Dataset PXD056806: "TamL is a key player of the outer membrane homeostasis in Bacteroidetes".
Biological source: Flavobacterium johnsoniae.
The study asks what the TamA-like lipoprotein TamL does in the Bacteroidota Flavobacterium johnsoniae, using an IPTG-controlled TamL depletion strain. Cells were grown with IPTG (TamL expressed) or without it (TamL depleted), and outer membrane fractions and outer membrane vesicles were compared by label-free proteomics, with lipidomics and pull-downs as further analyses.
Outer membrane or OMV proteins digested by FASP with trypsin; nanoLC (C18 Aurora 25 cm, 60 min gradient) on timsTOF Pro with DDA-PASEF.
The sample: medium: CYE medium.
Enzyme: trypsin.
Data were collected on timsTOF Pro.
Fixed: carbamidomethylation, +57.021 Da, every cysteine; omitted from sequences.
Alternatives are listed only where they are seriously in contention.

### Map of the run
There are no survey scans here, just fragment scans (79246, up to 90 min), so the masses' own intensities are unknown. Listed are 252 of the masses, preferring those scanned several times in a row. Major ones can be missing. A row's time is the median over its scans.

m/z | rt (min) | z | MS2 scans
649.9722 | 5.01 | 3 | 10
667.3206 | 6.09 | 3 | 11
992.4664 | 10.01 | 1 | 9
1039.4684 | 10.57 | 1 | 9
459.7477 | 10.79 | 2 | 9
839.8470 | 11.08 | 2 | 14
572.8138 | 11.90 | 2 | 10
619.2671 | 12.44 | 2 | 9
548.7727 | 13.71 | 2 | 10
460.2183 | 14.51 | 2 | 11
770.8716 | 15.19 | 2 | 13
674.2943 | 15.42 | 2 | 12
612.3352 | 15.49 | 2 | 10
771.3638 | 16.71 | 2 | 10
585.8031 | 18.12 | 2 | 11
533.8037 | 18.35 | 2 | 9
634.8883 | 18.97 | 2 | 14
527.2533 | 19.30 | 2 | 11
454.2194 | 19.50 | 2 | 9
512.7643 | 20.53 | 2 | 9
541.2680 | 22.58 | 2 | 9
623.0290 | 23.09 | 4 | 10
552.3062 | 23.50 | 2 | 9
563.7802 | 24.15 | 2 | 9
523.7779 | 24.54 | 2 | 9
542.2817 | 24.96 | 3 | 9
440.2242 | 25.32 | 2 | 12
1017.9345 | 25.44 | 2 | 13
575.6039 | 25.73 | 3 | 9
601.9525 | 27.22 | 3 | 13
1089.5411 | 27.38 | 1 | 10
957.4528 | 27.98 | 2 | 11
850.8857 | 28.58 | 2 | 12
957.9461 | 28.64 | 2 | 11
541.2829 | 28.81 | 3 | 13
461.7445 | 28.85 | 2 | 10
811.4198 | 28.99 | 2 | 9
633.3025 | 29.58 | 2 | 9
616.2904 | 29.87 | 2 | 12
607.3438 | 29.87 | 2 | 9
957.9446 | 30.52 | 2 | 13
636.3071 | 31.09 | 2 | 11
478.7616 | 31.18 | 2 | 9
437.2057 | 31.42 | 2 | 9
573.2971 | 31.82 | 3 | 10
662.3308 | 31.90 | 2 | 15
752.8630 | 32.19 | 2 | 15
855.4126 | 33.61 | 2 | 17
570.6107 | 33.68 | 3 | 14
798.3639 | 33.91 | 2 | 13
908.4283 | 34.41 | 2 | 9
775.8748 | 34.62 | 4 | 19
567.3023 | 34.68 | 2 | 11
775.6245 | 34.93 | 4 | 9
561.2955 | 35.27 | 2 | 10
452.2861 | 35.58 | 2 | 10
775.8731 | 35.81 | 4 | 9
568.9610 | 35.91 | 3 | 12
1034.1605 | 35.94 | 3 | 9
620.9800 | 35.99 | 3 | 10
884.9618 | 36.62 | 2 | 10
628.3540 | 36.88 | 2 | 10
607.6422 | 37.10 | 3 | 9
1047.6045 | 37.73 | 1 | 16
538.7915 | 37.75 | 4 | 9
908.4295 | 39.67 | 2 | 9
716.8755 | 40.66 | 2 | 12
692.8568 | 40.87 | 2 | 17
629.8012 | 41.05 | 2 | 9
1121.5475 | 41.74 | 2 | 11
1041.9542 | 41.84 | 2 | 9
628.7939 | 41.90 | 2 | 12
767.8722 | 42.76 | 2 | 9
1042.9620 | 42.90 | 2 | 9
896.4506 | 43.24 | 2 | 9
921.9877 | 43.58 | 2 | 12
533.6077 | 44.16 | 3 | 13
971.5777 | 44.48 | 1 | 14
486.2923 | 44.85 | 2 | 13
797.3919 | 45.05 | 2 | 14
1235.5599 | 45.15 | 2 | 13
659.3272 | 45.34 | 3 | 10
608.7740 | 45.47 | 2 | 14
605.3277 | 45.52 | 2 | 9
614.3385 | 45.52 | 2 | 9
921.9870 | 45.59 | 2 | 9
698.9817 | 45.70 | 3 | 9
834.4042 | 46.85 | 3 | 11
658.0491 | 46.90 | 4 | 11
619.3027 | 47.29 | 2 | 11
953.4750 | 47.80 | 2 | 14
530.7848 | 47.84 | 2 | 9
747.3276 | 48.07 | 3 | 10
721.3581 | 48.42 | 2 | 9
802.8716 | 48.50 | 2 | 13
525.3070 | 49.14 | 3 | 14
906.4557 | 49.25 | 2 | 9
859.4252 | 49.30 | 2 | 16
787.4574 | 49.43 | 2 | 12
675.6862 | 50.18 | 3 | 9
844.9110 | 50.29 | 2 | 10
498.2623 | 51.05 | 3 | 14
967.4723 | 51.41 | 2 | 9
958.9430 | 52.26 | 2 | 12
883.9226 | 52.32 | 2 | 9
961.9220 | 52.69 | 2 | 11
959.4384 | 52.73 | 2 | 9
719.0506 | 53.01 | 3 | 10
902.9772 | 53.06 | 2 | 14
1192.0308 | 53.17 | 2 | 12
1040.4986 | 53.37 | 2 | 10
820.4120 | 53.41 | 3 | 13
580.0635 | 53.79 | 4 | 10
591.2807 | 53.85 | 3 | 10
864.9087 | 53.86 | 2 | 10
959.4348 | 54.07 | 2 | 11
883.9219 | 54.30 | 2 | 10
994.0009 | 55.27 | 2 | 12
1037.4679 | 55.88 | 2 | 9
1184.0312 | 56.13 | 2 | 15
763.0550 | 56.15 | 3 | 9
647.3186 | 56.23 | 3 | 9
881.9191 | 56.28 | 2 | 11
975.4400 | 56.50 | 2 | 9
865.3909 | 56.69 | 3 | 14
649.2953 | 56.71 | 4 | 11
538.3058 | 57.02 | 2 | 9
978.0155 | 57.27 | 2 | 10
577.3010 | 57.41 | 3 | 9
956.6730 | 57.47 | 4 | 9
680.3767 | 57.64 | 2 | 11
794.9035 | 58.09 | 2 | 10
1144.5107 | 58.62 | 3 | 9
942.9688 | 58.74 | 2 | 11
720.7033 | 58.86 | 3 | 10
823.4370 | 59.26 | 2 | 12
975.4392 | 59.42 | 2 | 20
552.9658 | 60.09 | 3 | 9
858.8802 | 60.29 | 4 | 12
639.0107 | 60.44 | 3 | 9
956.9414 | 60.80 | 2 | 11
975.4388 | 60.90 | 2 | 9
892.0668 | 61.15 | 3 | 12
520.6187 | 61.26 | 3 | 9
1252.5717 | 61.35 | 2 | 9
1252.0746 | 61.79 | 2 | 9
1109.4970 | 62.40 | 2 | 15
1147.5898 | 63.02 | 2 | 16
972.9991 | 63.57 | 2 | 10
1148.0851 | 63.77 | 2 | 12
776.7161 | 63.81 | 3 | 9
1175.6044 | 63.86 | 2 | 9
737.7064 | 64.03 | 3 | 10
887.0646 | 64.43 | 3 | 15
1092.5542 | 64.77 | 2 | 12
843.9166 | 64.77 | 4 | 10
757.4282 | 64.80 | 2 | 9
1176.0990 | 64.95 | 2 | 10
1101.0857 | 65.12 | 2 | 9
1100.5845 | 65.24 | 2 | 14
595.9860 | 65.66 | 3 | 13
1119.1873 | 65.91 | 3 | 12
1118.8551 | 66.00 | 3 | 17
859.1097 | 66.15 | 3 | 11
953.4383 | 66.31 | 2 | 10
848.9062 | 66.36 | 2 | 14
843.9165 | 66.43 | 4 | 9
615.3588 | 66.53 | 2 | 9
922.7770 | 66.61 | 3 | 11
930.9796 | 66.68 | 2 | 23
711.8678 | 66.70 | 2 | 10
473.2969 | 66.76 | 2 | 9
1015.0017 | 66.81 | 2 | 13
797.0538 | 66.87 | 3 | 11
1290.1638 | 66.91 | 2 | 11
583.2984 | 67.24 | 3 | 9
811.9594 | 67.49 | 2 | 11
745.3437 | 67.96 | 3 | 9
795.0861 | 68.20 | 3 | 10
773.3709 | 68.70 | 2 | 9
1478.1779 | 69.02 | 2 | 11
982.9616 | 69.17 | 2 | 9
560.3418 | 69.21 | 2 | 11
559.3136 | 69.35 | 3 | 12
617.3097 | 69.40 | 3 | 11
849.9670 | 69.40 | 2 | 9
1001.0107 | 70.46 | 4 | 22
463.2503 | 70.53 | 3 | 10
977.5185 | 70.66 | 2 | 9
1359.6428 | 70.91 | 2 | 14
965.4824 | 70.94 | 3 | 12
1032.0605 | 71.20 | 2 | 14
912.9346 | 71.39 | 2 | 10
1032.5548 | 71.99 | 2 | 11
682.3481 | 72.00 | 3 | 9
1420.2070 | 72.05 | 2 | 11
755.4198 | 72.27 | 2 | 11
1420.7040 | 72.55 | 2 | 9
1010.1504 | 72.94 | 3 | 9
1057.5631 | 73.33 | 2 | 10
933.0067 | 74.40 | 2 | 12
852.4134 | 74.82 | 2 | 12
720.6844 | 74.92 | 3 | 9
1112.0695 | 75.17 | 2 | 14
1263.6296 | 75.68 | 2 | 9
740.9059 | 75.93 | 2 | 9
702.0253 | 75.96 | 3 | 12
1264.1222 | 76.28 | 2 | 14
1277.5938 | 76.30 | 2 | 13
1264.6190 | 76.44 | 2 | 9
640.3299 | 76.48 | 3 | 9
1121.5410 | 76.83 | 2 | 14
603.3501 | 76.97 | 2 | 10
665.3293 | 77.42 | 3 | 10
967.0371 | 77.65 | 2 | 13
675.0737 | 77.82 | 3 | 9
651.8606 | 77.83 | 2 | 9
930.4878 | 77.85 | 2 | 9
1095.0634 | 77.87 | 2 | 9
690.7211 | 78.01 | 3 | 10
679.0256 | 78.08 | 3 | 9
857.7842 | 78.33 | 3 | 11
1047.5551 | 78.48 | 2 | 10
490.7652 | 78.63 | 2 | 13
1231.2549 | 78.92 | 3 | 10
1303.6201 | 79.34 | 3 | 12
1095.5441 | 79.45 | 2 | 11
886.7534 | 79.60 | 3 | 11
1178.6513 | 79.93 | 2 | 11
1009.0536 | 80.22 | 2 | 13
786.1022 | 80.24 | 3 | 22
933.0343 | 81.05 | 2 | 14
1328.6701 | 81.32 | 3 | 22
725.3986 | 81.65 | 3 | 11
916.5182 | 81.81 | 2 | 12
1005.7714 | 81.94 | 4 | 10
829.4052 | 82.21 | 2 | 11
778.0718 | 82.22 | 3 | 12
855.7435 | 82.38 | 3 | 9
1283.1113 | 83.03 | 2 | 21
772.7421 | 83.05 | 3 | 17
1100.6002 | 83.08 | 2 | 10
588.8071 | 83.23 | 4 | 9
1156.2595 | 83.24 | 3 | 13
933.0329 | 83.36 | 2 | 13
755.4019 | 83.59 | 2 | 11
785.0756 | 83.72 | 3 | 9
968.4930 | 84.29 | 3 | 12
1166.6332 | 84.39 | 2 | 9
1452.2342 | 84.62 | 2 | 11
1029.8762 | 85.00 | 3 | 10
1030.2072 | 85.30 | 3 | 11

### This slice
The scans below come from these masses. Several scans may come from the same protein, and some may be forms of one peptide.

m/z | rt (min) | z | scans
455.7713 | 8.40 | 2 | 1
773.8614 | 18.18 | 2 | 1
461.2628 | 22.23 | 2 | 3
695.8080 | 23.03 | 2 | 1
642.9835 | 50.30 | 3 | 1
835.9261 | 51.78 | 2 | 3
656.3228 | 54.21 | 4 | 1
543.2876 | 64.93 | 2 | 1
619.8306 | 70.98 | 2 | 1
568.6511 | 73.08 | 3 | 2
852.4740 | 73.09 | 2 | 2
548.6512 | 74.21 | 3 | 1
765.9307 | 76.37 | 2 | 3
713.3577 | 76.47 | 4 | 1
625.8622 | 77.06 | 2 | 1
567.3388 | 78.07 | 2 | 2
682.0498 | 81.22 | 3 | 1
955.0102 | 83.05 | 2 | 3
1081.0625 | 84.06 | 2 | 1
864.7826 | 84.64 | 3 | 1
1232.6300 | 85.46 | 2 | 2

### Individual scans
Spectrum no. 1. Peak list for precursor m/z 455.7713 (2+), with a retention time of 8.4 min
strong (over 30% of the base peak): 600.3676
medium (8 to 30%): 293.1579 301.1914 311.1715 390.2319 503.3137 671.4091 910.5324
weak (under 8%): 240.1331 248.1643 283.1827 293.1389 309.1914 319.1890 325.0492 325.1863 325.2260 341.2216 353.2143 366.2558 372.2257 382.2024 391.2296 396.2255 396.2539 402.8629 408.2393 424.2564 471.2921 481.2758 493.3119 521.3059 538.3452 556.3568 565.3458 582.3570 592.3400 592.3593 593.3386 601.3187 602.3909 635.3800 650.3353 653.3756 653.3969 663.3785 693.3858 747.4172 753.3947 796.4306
Labelled peaks: [(248.1643, "y2"), (390.2319, "y4"), (503.3137, "y5"), (600.3676, "y6"), (671.4091, "y7"), (240.1331, "b2"), (311.1715, "b3"), (521.3059, "b5"), (592.3400, "b6"), (663.3785, "b7"), (301.1914, "y3-H2O"), (372.2257, "y4-H2O"), (582.3570, "y6-H2O"), (653.3969, "y7-H2O"), (293.1579, "b3-H2O"), (493.3119, "a5"), (635.3800, "a7"), (910.5324, "p"), (353.2143, "int. APLA")]
First choice: [-18.0106]-EKAPLAATK, probability 0.70; none of these, probability 0.30
Source protein: Glutathione hydrolase proenzyme (Fjoh_4506, A5FBB1), if the peptide is right

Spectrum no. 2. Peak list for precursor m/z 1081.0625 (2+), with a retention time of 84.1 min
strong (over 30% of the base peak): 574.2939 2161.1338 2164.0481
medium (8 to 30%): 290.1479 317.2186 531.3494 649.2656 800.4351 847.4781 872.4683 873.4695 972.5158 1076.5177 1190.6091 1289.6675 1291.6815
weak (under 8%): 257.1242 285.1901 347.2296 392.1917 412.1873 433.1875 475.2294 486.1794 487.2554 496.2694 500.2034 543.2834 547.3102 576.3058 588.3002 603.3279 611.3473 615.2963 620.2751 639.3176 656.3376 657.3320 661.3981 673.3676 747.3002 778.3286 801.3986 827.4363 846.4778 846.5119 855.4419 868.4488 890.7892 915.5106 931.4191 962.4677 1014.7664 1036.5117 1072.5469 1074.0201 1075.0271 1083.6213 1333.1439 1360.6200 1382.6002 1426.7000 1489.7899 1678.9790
Labelled peaks: [(317.2186, "y3"), (531.3494, "y5"), (846.4778, "y7"), (1190.6091, "y10"), (1289.6675, "y11"), (574.2939, "b6"), (673.3676, "b7"), (872.4683, "b9"), (656.3376, "b7-NH3"), (855.4419, "b9-NH3"), (1072.5469, "p-NH3(2+)"), (2161.1338, "p")]
First choice: AAAVNFVQAVSQEWETLGIK, probability 0.90
Source protein: 4-diphosphocytidyl-2C-methyl-D-erythritol synthase (Fjoh_2239, A5FHP6)

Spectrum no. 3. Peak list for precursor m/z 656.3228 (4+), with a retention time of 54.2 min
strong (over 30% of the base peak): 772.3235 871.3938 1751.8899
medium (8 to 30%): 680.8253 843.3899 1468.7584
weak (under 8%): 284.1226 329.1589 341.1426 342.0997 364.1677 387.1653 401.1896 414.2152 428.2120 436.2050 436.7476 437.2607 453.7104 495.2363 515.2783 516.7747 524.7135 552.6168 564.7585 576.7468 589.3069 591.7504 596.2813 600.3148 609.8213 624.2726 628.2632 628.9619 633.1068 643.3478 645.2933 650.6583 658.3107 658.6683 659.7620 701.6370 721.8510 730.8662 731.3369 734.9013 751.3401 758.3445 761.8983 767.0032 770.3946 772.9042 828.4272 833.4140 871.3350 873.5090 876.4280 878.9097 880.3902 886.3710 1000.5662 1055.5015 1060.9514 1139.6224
Labelled peaks: no assignments
First choice: no reliable match

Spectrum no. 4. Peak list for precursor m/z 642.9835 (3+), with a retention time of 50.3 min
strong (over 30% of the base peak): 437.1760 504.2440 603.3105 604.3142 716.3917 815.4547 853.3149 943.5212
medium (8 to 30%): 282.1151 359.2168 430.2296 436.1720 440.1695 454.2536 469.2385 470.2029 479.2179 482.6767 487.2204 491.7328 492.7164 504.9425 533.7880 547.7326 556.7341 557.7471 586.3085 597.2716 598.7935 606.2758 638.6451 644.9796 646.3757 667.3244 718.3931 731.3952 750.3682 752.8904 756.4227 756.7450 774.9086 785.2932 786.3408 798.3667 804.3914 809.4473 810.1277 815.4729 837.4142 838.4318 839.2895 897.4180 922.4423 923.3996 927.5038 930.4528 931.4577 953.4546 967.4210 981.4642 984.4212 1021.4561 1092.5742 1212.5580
Labelled peaks: [(504.2440, "y4"), (603.3105, "y5"), (716.3917, "y6"), (815.4547, "y7"), (943.5212, "y8"), (440.1695, "b4"), (436.1720, "b8(2+)"), (984.4212, "b9"), (492.7164, "b9(2+)"), (556.7341, "b10(2+)"), (606.2758, "b11(2+)"), (487.2204, "y4-NH3"), (853.3149, "b8-H2O"), (547.7326, "b10-H2O(2+)"), (597.2716, "b11-H2O(2+)")]
First choice: MGHNSEQSIQVIVEAER, probability 0.90
Source protein: Glutathione hydrolase proenzyme (Fjoh_4506, A5FBB1)

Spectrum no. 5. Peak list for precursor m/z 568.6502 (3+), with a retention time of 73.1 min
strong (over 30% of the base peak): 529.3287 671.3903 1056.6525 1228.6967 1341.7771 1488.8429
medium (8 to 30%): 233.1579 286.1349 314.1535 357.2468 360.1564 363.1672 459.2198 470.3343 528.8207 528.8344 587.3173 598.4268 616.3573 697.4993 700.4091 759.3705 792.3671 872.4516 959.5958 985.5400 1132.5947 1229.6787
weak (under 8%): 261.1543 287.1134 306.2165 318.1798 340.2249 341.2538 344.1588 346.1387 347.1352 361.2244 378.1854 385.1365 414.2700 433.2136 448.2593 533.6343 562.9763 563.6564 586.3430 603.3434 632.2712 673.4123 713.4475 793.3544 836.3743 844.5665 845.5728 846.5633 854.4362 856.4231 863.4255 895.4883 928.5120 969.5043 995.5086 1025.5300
Labelled peaks: [(357.2468, "y3"), (470.3343, "y4"), (598.4268, "y5"), (697.4993, "y6"), (844.5665, "y7"), (959.5958, "y8"), (1056.6525, "y9"), (528.8207, "y9(2+)"), (586.3430, "y10(2+)"), (1228.6967, "y11"), (1341.7771, "y12"), (671.3903, "y12(2+)"), (1488.8429, "y13"), (363.1672, "b3"), (340.2249, "y3-NH3"), (414.2700, "y7-NH3(2+)"), (346.1387, "b3-NH3"), (459.2198, "b4-NH3"), (562.9763, "p-NH3(3+)"), (318.1798, "int. FLG"), (341.2538, "int. VKI"), (360.1564, "int. PDF"), (385.1365, "int. GDPD"), (587.3173, "int. PDFVK")]
First choice: SQFLGDPDFVKIPIK, probability 0.99
Source protein: Glutathione hydrolase proenzyme (Fjoh_4506, A5FBB1)

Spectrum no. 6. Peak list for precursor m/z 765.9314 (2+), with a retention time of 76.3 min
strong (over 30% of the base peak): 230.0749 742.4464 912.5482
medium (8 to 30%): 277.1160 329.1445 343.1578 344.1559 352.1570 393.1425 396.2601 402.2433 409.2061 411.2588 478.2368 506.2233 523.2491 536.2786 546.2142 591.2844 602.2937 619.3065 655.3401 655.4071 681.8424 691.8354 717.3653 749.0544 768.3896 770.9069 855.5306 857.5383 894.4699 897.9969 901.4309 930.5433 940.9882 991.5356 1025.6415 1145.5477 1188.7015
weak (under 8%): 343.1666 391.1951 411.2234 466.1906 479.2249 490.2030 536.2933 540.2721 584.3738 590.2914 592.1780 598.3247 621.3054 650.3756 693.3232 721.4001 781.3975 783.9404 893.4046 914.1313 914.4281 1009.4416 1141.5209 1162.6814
Labelled peaks: [(584.3738, "y5"), (655.4071, "y6"), (742.4464, "y7"), (855.5306, "y8"), (912.5482, "y9"), (1025.6415, "y10"), (1188.7015, "y11"), (230.0749, "b2"), (343.1578, "b3"), (506.2233, "b4"), (619.3065, "b5"), (602.2937, "b5-NH3"), (391.1951, "int. NLY")]
First choice: DNLYIGLSAPNLLK, probability 0.99
Source protein: Type IX secretion system membrane protein PorP/SprF (Fjoh_2274, A5FHL6)

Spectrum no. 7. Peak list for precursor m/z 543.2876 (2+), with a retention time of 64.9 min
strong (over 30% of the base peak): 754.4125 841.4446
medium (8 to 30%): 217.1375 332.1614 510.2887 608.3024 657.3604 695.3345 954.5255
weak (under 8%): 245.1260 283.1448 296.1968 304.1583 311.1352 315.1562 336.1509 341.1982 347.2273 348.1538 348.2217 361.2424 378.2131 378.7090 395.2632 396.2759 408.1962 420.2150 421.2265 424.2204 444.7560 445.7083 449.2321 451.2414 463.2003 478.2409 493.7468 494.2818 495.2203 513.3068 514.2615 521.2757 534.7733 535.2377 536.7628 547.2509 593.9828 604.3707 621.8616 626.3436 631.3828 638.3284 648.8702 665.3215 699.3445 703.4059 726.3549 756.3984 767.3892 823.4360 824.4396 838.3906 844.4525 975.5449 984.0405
Labelled peaks: [(347.2273, "y3"), (510.2887, "y4"), (657.3604, "y5"), (754.4125, "y6"), (841.4446, "y7"), (421.2265, "y7(2+)"), (954.5255, "y8"), (332.1614, "b3"), (823.4360, "y7-H2O"), (217.1375, "a2"), (534.7733, "p-NH3(2+)"), (245.1260, "int. PF"), (424.2204, "int. FYL"), (495.2203, "int. SPFY"), (521.2757, "int. PFYL"), (608.3024, "int. PFYLS"), (824.4396, "y7-H2O 13C")]
First choice: MISPFYLSK, probability 0.99
Source protein: Glutathione hydrolase proenzyme (Fjoh_4506, A5FBB1)

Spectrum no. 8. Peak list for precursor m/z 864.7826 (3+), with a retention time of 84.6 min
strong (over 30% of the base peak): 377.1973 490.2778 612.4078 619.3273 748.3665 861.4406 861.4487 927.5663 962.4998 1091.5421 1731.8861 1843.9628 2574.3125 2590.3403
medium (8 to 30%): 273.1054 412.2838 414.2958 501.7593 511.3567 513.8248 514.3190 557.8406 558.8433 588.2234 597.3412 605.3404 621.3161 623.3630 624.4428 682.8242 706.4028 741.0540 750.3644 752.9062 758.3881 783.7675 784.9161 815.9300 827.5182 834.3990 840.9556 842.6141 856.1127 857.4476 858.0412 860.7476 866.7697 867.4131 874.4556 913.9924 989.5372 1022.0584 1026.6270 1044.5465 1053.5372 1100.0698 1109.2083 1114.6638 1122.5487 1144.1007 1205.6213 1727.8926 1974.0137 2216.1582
Labelled peaks: [(377.1973, "y3"), (490.2778, "y4"), (619.3273, "y5"), (748.3665, "y6"), (861.4487, "y7"), (962.4998, "y8"), (1091.5421, "y9"), (682.8242, "y11(2+)"), (412.2838, "b4"), (511.3567, "b5"), (612.4078, "b6"), (927.5663, "b9"), (1026.6270, "b10"), (513.8248, "b10(2+)"), (815.9300, "b15(2+)"), (1731.8861, "b16"), (1974.0137, "b18"), (2216.1582, "b20"), (1144.1007, "b21(2+)"), (857.4476, "b16-H2O(2+)"), (913.9924, "b17-H2O(2+)"), (1100.0698, "b20-NH3(2+)")]
First choice: KLAVVTPAFVSDCLETLEEIAMR, probability 0.99
Source protein: Ferrochelatase (hemH, A5FLE0)

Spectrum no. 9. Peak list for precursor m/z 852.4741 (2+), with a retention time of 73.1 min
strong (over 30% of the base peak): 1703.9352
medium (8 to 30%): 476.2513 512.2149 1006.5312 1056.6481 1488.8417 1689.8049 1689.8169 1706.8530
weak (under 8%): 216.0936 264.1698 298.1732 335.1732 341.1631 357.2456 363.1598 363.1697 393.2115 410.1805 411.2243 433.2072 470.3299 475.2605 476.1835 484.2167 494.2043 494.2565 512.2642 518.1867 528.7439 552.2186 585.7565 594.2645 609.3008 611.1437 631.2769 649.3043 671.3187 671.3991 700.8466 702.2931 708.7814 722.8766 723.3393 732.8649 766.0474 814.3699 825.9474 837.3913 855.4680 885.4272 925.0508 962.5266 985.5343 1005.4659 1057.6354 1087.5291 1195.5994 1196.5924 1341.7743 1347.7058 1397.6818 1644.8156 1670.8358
The same neutral mass as scan 5, at another charge and at about the same time. Recurring here: scan 5's b3, y3, y4, y9, y12, y12(2+) and y13.
Labelled peaks: [(357.2456, "y3"), (470.3299, "y4"), (1056.6481, "y9"), (1341.7743, "y12"), (671.3991, "y12(2+)"), (1488.8417, "y13"), (216.0936, "b2"), (363.1697, "b3"), (476.2513, "b4"), (1347.7058, "b12"), (722.8766, "b13(2+)"), (631.2769, "b6-NH3"), (609.3008, "b11-NH3(2+)"), (335.1732, "a3"), (1703.9352, "p")]
First choice: SQFLGDPDFVKIPIK, probability 0.99
Source protein: Glutathione hydrolase proenzyme (Fjoh_4506, A5FBB1)

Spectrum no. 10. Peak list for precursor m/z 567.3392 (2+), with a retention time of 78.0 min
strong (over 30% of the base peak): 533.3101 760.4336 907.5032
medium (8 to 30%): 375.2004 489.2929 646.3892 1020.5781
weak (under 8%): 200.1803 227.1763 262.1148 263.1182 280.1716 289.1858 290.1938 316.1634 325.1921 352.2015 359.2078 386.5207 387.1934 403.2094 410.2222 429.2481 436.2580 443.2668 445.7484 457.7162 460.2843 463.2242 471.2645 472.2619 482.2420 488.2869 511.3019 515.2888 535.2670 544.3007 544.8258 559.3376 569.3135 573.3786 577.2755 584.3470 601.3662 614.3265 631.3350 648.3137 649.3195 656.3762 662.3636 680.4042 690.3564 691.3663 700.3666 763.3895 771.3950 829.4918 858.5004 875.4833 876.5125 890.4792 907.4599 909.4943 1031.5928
Labelled peaks: [(289.1858, "y3"), (436.2580, "y4"), (533.3101, "y5"), (646.3892, "y6"), (760.4336, "y7"), (907.5032, "y8"), (1020.5781, "y9"), (227.1763, "b2"), (488.2869, "b4"), (601.3662, "b5"), (890.4792, "y8-NH3"), (445.7484, "y8-NH3(2+)"), (471.2645, "b4-NH3"), (584.3470, "b5-NH3"), (680.4042, "b6-H2O"), (573.3786, "a5"), (316.1634, "int. PFA"), (375.2004, "int. LFN"), (429.2481, "int. IPFA")]
First choice: LLFNIPFAAK, probability 0.99
Source protein: Adenylosuccinate lyase (SAMN05444388_102597, A0A1M5JLL9)

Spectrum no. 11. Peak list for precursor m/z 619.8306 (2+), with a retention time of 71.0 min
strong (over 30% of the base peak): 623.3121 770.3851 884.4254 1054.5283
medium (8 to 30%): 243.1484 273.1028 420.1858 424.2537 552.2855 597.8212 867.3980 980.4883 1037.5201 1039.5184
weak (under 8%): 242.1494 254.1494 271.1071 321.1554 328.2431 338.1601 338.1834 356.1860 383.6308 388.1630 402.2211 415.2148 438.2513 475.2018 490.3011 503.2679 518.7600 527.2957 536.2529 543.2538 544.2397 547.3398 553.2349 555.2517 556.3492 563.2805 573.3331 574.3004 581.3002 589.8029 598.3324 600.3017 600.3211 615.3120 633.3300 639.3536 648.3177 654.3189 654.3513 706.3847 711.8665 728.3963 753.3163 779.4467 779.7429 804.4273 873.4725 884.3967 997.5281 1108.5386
Labelled peaks: [(338.1834, "y2"), (552.2855, "y4"), (623.3121, "y5"), (770.3851, "y6"), (884.4254, "y7"), (997.5281, "y8"), (1054.5283, "y9"), (242.1494, "b3"), (321.1554, "y2-NH3"), (867.3980, "y7-NH3"), (980.4883, "y8-NH3"), (1037.5201, "y9-NH3"), (518.7600, "y9-H2O(2+)"), (598.3324, "b6-H2O")]
First choice: AIGLNFADVYR, probability 0.99
Source protein: Alcohol dehydrogenase, zinc-binding domain protein (Fjoh_0277, A5FNA0)

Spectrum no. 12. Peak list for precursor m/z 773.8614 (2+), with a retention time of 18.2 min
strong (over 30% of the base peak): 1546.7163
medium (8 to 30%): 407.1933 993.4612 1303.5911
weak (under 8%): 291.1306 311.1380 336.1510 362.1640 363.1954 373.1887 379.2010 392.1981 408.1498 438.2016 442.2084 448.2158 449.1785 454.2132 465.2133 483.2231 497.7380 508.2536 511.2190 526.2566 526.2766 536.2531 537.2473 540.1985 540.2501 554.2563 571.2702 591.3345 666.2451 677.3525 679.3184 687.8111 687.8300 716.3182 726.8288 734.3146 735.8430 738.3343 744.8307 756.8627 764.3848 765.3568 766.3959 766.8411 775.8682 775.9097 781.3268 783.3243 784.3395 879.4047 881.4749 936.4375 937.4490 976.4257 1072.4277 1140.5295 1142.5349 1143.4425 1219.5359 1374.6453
Labelled peaks: [(677.3525, "y6"), (764.3848, "y7"), (879.4047, "y8"), (936.4375, "y9"), (993.4612, "y10"), (1140.5295, "y11"), (1303.5911, "y12"), (1374.6453, "y13"), (687.8111, "y13(2+)"), (738.3343, "y14(2+)"), (407.1933, "b4"), (554.2563, "b5"), (783.3243, "b8"), (1072.4277, "b11"), (1143.4425, "b12"), (976.4257, "y10-NH3"), (536.2531, "b5-H2O"), (765.3568, "p-NH3(2+)"), (336.1510, "int. TAY"), (483.2231, "int. TAYF")]
First choice: ATAYFGGDSSDATKR, probability 0.99
Source protein: Glutamine cyclotransferase (Fjoh_4569, A5FB48)

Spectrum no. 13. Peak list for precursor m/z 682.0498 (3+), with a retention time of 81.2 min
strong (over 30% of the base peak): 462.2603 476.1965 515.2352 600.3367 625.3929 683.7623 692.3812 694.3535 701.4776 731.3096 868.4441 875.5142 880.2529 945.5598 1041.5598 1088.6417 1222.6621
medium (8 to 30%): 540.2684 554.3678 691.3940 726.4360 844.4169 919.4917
Labelled peaks: [(691.3940, "y6"), (875.5142, "y8"), (625.3929, "b6"), (726.4360, "b7"), (1222.6621, "b13-H2O")]
First choice: VILDIATGTGDLAILMAQTK, probability 0.60; none of these, probability 0.40
Source protein: Demethylmenaquinone methyltransferase (menG, A0A1M5GM39), if the peptide is right

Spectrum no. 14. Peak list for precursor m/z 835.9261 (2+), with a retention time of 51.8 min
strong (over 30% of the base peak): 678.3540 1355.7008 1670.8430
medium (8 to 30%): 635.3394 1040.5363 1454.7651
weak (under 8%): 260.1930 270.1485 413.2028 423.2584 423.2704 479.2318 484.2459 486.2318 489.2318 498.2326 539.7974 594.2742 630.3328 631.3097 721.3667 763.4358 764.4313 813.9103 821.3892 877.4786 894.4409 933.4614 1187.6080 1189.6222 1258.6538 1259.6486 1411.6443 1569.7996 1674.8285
Labelled peaks: [(260.1930, "y2"), (423.2584, "y3"), (635.3394, "y5"), (763.4358, "y6"), (877.4786, "y7"), (1040.5363, "y8"), (1187.6080, "y9"), (1258.6538, "y10"), (1355.7008, "y11"), (678.3540, "y11(2+)"), (1454.7651, "y12"), (1569.7996, "y13"), (413.2028, "b4"), (484.2459, "b5"), (631.3097, "b6"), (1411.6443, "b12"), (1670.8430, "p"), (479.2318, "int. PAFY"), (489.2318, "int. PDYI"), (721.3667, "int. PAFYNK"), (1259.6486, "y10 13C")]
First choice: TDVPAFYNKPDYIK, probability 0.99
Source protein: Ferrochelatase (hemH, A5FLE0)

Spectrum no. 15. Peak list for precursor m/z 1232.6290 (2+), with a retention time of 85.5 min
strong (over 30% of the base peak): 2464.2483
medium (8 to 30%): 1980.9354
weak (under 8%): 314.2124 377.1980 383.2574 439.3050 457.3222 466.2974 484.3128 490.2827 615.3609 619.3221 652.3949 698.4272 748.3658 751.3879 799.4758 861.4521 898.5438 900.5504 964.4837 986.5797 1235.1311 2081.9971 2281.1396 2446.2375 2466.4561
Against scan 8, the neutral mass is about 128.08 Da lighter. The peaks in common include scan 8's y3, y4, y5, y6 and y7. Shifted by that mass: scan 8's b6 to 484.3128 (b5 here), b9 to 799.4758 (b8 here), b10 to 898.5438 (b9 here).
Labelled peaks: [(377.1980, "y3"), (490.2827, "y4"), (619.3221, "y5"), (748.3658, "y6"), (861.4521, "y7"), (1980.9354, "y17"), (2081.9971, "y18"), (484.3128, "b5"), (652.3949, "b7"), (799.4758, "b8"), (898.5438, "b9"), (466.2974, "b5-H2O"), (2464.2483, "p")]
First choice: LAVVTPAFVSDCLETLEEIAMR, probability 0.90
Source protein: Ferrochelatase (hemH, A5FLE0)

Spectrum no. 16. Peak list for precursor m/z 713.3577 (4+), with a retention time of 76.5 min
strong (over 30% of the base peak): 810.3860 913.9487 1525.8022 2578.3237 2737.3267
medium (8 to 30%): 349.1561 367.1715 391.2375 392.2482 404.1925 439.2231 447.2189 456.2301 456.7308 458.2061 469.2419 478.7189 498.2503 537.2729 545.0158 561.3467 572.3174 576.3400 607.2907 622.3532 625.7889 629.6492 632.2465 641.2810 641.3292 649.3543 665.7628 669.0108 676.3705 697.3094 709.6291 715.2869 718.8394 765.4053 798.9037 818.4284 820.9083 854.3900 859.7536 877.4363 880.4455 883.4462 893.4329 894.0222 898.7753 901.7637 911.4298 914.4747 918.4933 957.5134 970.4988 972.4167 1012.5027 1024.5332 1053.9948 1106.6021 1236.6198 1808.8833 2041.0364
Labelled peaks: [(391.2375, "y3"), (561.3467, "y5"), (676.3705, "y6"), (918.4933, "y8"), (1525.8022, "y14"), (820.9083, "y15(2+)"), (913.9487, "y17(2+)"), (970.4988, "y18(2+)"), (2041.0364, "y19"), (859.7536, "y25(3+)"), (2737.3267, "y26"), (697.3094, "b7"), (349.1561, "b7(2+)"), (810.3860, "b8"), (911.4298, "b9"), (456.2301, "b9(2+)"), (1024.5332, "b10"), (607.2907, "b18(3+)"), (1808.8833, "y17-H2O"), (1012.5027, "y19-NH3(2+)"), (893.4329, "b9-H2O"), (447.2189, "b9-H2O(2+)"), (883.4462, "a9"), (367.1715, "int. THQ"), (456.7308, "b9(2+) 13C")]
First choice: ICASHAGLTLGEDGATHQILEDIGLMK, probability 0.99
Source protein: Transketolase (SAMN05444388_10327, A0A1M5KEY9)

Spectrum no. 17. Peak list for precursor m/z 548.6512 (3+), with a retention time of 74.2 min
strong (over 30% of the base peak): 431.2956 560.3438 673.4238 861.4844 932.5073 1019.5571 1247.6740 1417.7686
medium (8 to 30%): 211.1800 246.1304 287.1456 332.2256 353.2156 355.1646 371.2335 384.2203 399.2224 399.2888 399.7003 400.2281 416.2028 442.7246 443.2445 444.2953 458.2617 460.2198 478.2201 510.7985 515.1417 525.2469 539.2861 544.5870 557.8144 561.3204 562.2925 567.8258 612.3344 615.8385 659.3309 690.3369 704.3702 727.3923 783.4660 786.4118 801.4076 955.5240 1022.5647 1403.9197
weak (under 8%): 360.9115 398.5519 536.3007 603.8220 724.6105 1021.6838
Labelled peaks: [(332.2256, "y3"), (431.2956, "y4"), (560.3438, "y5"), (673.4238, "y6"), (861.4844, "y8"), (932.5073, "y9"), (1019.5571, "y10"), (1247.6740, "y12"), (1417.7686, "y14"), (783.4660, "b8"), (557.8144, "y11-H2O(2+)"), (399.2224, "int. IGLD")]
First choice: IIGLDISAGMLEVGKK, probability 0.99
Source protein: Demethylmenaquinone methyltransferase (menG, A0A1M5GM39)

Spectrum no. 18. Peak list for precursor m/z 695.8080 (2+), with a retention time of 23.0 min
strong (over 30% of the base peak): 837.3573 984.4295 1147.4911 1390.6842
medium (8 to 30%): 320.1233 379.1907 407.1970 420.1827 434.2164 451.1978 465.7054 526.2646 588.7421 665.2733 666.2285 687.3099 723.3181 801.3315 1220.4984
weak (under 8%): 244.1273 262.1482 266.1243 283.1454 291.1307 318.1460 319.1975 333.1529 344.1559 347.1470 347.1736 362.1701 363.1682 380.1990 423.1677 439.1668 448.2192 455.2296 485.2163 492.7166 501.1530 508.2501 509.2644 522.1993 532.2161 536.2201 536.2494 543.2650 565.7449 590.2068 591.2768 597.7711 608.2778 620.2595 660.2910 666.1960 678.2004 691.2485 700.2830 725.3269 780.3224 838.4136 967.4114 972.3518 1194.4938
Against scan 12, this peptide measures about 156.11 Da lighter. The peaks in common include that scan's b4. Moved by the same mass: that scan's y7 to 608.2778 (y6 here), y9 to 780.3224 (y8 here), y10 to 837.3573 (y9 here), y11 to 984.4295 (y10 here), y12 to 1147.4911 (y11 here).
Labelled peaks: [(319.1975, "y3"), (434.2164, "y4"), (608.2778, "y6"), (723.3181, "y7"), (780.3224, "y8"), (837.3573, "y9"), (984.4295, "y10"), (492.7166, "y10(2+)"), (1147.4911, "y11"), (660.2910, "y13(2+)"), (244.1273, "b3"), (407.1970, "b4"), (967.4114, "y10-NH3"), (565.7449, "y11-NH3(2+)"), (536.2494, "b5-H2O"), (687.3099, "p-NH3(2+)")]
First choice: ATAYFGGDSSDATK, probability 0.99
Source protein: Glutamine cyclotransferase (Fjoh_4569, A5FB48)

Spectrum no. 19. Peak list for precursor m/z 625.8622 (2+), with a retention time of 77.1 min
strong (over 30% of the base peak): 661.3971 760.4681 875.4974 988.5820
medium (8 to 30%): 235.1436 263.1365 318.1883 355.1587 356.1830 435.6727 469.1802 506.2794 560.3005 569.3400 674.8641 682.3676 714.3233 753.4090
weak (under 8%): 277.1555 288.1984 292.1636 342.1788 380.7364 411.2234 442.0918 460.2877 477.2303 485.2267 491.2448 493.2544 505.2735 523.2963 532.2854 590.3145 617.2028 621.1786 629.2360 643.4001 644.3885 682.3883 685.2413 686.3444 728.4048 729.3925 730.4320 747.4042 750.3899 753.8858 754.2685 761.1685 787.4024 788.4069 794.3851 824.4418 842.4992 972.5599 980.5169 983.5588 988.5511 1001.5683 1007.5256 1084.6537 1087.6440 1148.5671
Labelled peaks: [(288.1984, "y2"), (661.3971, "y5"), (760.4681, "y6"), (380.7364, "y6(2+)"), (875.4974, "y7"), (988.5820, "y8"), (1087.6440, "y9"), (263.1365, "b2"), (491.2448, "b4"), (590.3145, "b5"), (235.1436, "a2")]
First choice: YVIDVPYLLR, probability 0.99
Source protein: Ferrochelatase (hemH, A5FLE0)

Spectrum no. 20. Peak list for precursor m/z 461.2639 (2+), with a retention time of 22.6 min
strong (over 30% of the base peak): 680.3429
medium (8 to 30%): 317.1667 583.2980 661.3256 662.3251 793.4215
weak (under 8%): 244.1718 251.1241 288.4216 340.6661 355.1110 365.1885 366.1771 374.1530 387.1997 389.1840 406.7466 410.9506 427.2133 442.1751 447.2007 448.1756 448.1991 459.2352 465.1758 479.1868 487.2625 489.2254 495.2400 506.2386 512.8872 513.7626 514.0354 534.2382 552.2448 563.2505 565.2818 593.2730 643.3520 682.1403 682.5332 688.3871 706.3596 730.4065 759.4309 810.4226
Labelled peaks: [(365.1885, "y3"), (583.2980, "y5"), (680.3429, "y6"), (688.3871, "b6"), (565.2818, "y5-H2O"), (662.3251, "y6-H2O"), (534.2382, "int. PAFMS")]
First choice: IKPAFMSK, probability 0.65; LKPAFMSK, probability 0.25
Mass alone cannot separate the I and L versions.
Source protein: Type IX secretion system membrane protein PorP/SprF (Fjoh_2274, A5FHL6)

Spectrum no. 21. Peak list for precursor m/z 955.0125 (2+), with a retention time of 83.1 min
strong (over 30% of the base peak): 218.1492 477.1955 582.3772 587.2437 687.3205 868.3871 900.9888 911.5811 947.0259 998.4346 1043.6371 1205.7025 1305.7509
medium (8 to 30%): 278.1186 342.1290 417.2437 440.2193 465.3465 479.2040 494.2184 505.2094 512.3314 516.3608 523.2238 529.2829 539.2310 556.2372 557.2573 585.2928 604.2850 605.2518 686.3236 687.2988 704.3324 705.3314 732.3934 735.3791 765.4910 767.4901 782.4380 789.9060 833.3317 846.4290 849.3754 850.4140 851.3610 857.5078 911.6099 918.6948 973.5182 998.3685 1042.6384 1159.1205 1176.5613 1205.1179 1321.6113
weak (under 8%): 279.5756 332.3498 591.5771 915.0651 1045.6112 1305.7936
Labelled peaks: [(218.1492, "y2"), (911.5811, "y9"), (1042.6384, "y10"), (1205.7025, "y11"), (477.1955, "b4"), (605.2518, "b5"), (704.3324, "b6"), (998.4346, "b8"), (587.2437, "b5-H2O"), (686.3236, "b6-H2O"), (687.2988, "b6-NH3"), (849.3754, "b7-H2O")]
First choice: EAFEQVYMPSLVALIAK, probability 0.90
Source protein: Adenylosuccinate lyase (SAMN05444388_102597, A0A1M5JLL9)

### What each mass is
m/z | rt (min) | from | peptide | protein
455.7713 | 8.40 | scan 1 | [-18.0106]-EKAPLAATK (uncertain) | Glutathione hydrolase proenzyme (A5FBB1), if the peptide is right
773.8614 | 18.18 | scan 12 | ATAYFGGDSSDATKR | Glutamine cyclotransferase (A5FB48)
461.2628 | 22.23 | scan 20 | IKPAFMSK (I or L uncertain) | Type IX secretion system membrane protein PorP/SprF (A5FHL6)
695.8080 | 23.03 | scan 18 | ATAYFGGDSSDATK | Glutamine cyclotransferase (A5FB48)
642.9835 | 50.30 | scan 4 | MGHNSEQSIQVIVEAER | Glutathione hydrolase proenzyme (A5FBB1)
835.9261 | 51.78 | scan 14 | TDVPAFYNKPDYIK | hemH
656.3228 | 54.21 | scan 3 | unknown | -
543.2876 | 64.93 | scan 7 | MISPFYLSK | Glutathione hydrolase proenzyme (A5FBB1)
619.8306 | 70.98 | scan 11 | AIGLNFADVYR | Alcohol dehydrogenase, zinc-binding domain protein (A5FNA0)
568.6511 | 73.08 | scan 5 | SQFLGDPDFVKIPIK | Glutathione hydrolase proenzyme (A5FBB1)
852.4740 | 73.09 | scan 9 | SQFLGDPDFVKIPIK | Glutathione hydrolase proenzyme (A5FBB1)
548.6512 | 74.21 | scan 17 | IIGLDISAGMLEVGKK | menG
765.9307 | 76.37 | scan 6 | DNLYIGLSAPNLLK | Type IX secretion system membrane protein PorP/SprF (A5FHL6)
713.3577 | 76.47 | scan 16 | ICASHAGLTLGEDGATHQILEDIGLMK | Transketolase (A0A1M5KEY9)
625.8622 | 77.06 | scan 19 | YVIDVPYLLR | hemH
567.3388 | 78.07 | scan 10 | LLFNIPFAAK | Adenylosuccinate lyase (A0A1M5JLL9)
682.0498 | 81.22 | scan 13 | VILDIATGTGDLAILMAQTK (uncertain) | menG, if the peptide is right
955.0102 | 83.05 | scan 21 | EAFEQVYMPSLVALIAK | Adenylosuccinate lyase (A0A1M5JLL9)
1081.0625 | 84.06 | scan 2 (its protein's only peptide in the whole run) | AAAVNFVQAVSQEWETLGIK | 4-diphosphocytidyl-2C-methyl-D-erythritol synthase (A5FHP6) (rests on one peptide)
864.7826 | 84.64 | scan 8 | KLAVVTPAFVSDCLETLEEIAMR | hemH
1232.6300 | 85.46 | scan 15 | LAVVTPAFVSDCLETLEEIAMR | hemH

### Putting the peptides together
- Scans 4, 5, 7 and 9: 3 peptides of Glutathione hydrolase proenzyme (Fjoh_4506, A5FBB1). These scans cover residues 284-309 and 316-330 of its 560 residues. Scan 1 may belong here too.
- Scans 6 and 20: 2 peptides of Type IX secretion system membrane protein PorP/SprF (Fjoh_2274, A5FHL6). These scans cover residues 164-177 and 213-220 of its 308 residues.
- Scans 8, 14, 15 and 19: 4 peptides of Ferrochelatase (hemH, A5FLE0). These scans cover residues 32-41, 152-165 and 277-299 of its 337 residues.
- Scans 10 and 21: 2 peptides of Adenylosuccinate lyase (SAMN05444388_102597, A0A1M5JLL9). These scans cover residues 136-152 and 196-205 of its 448 residues.
- Scans 12 and 18: 2 peptides of Glutamine cyclotransferase (Fjoh_4569, A5FB48). These scans cover residues 96-110 of its 349 residues.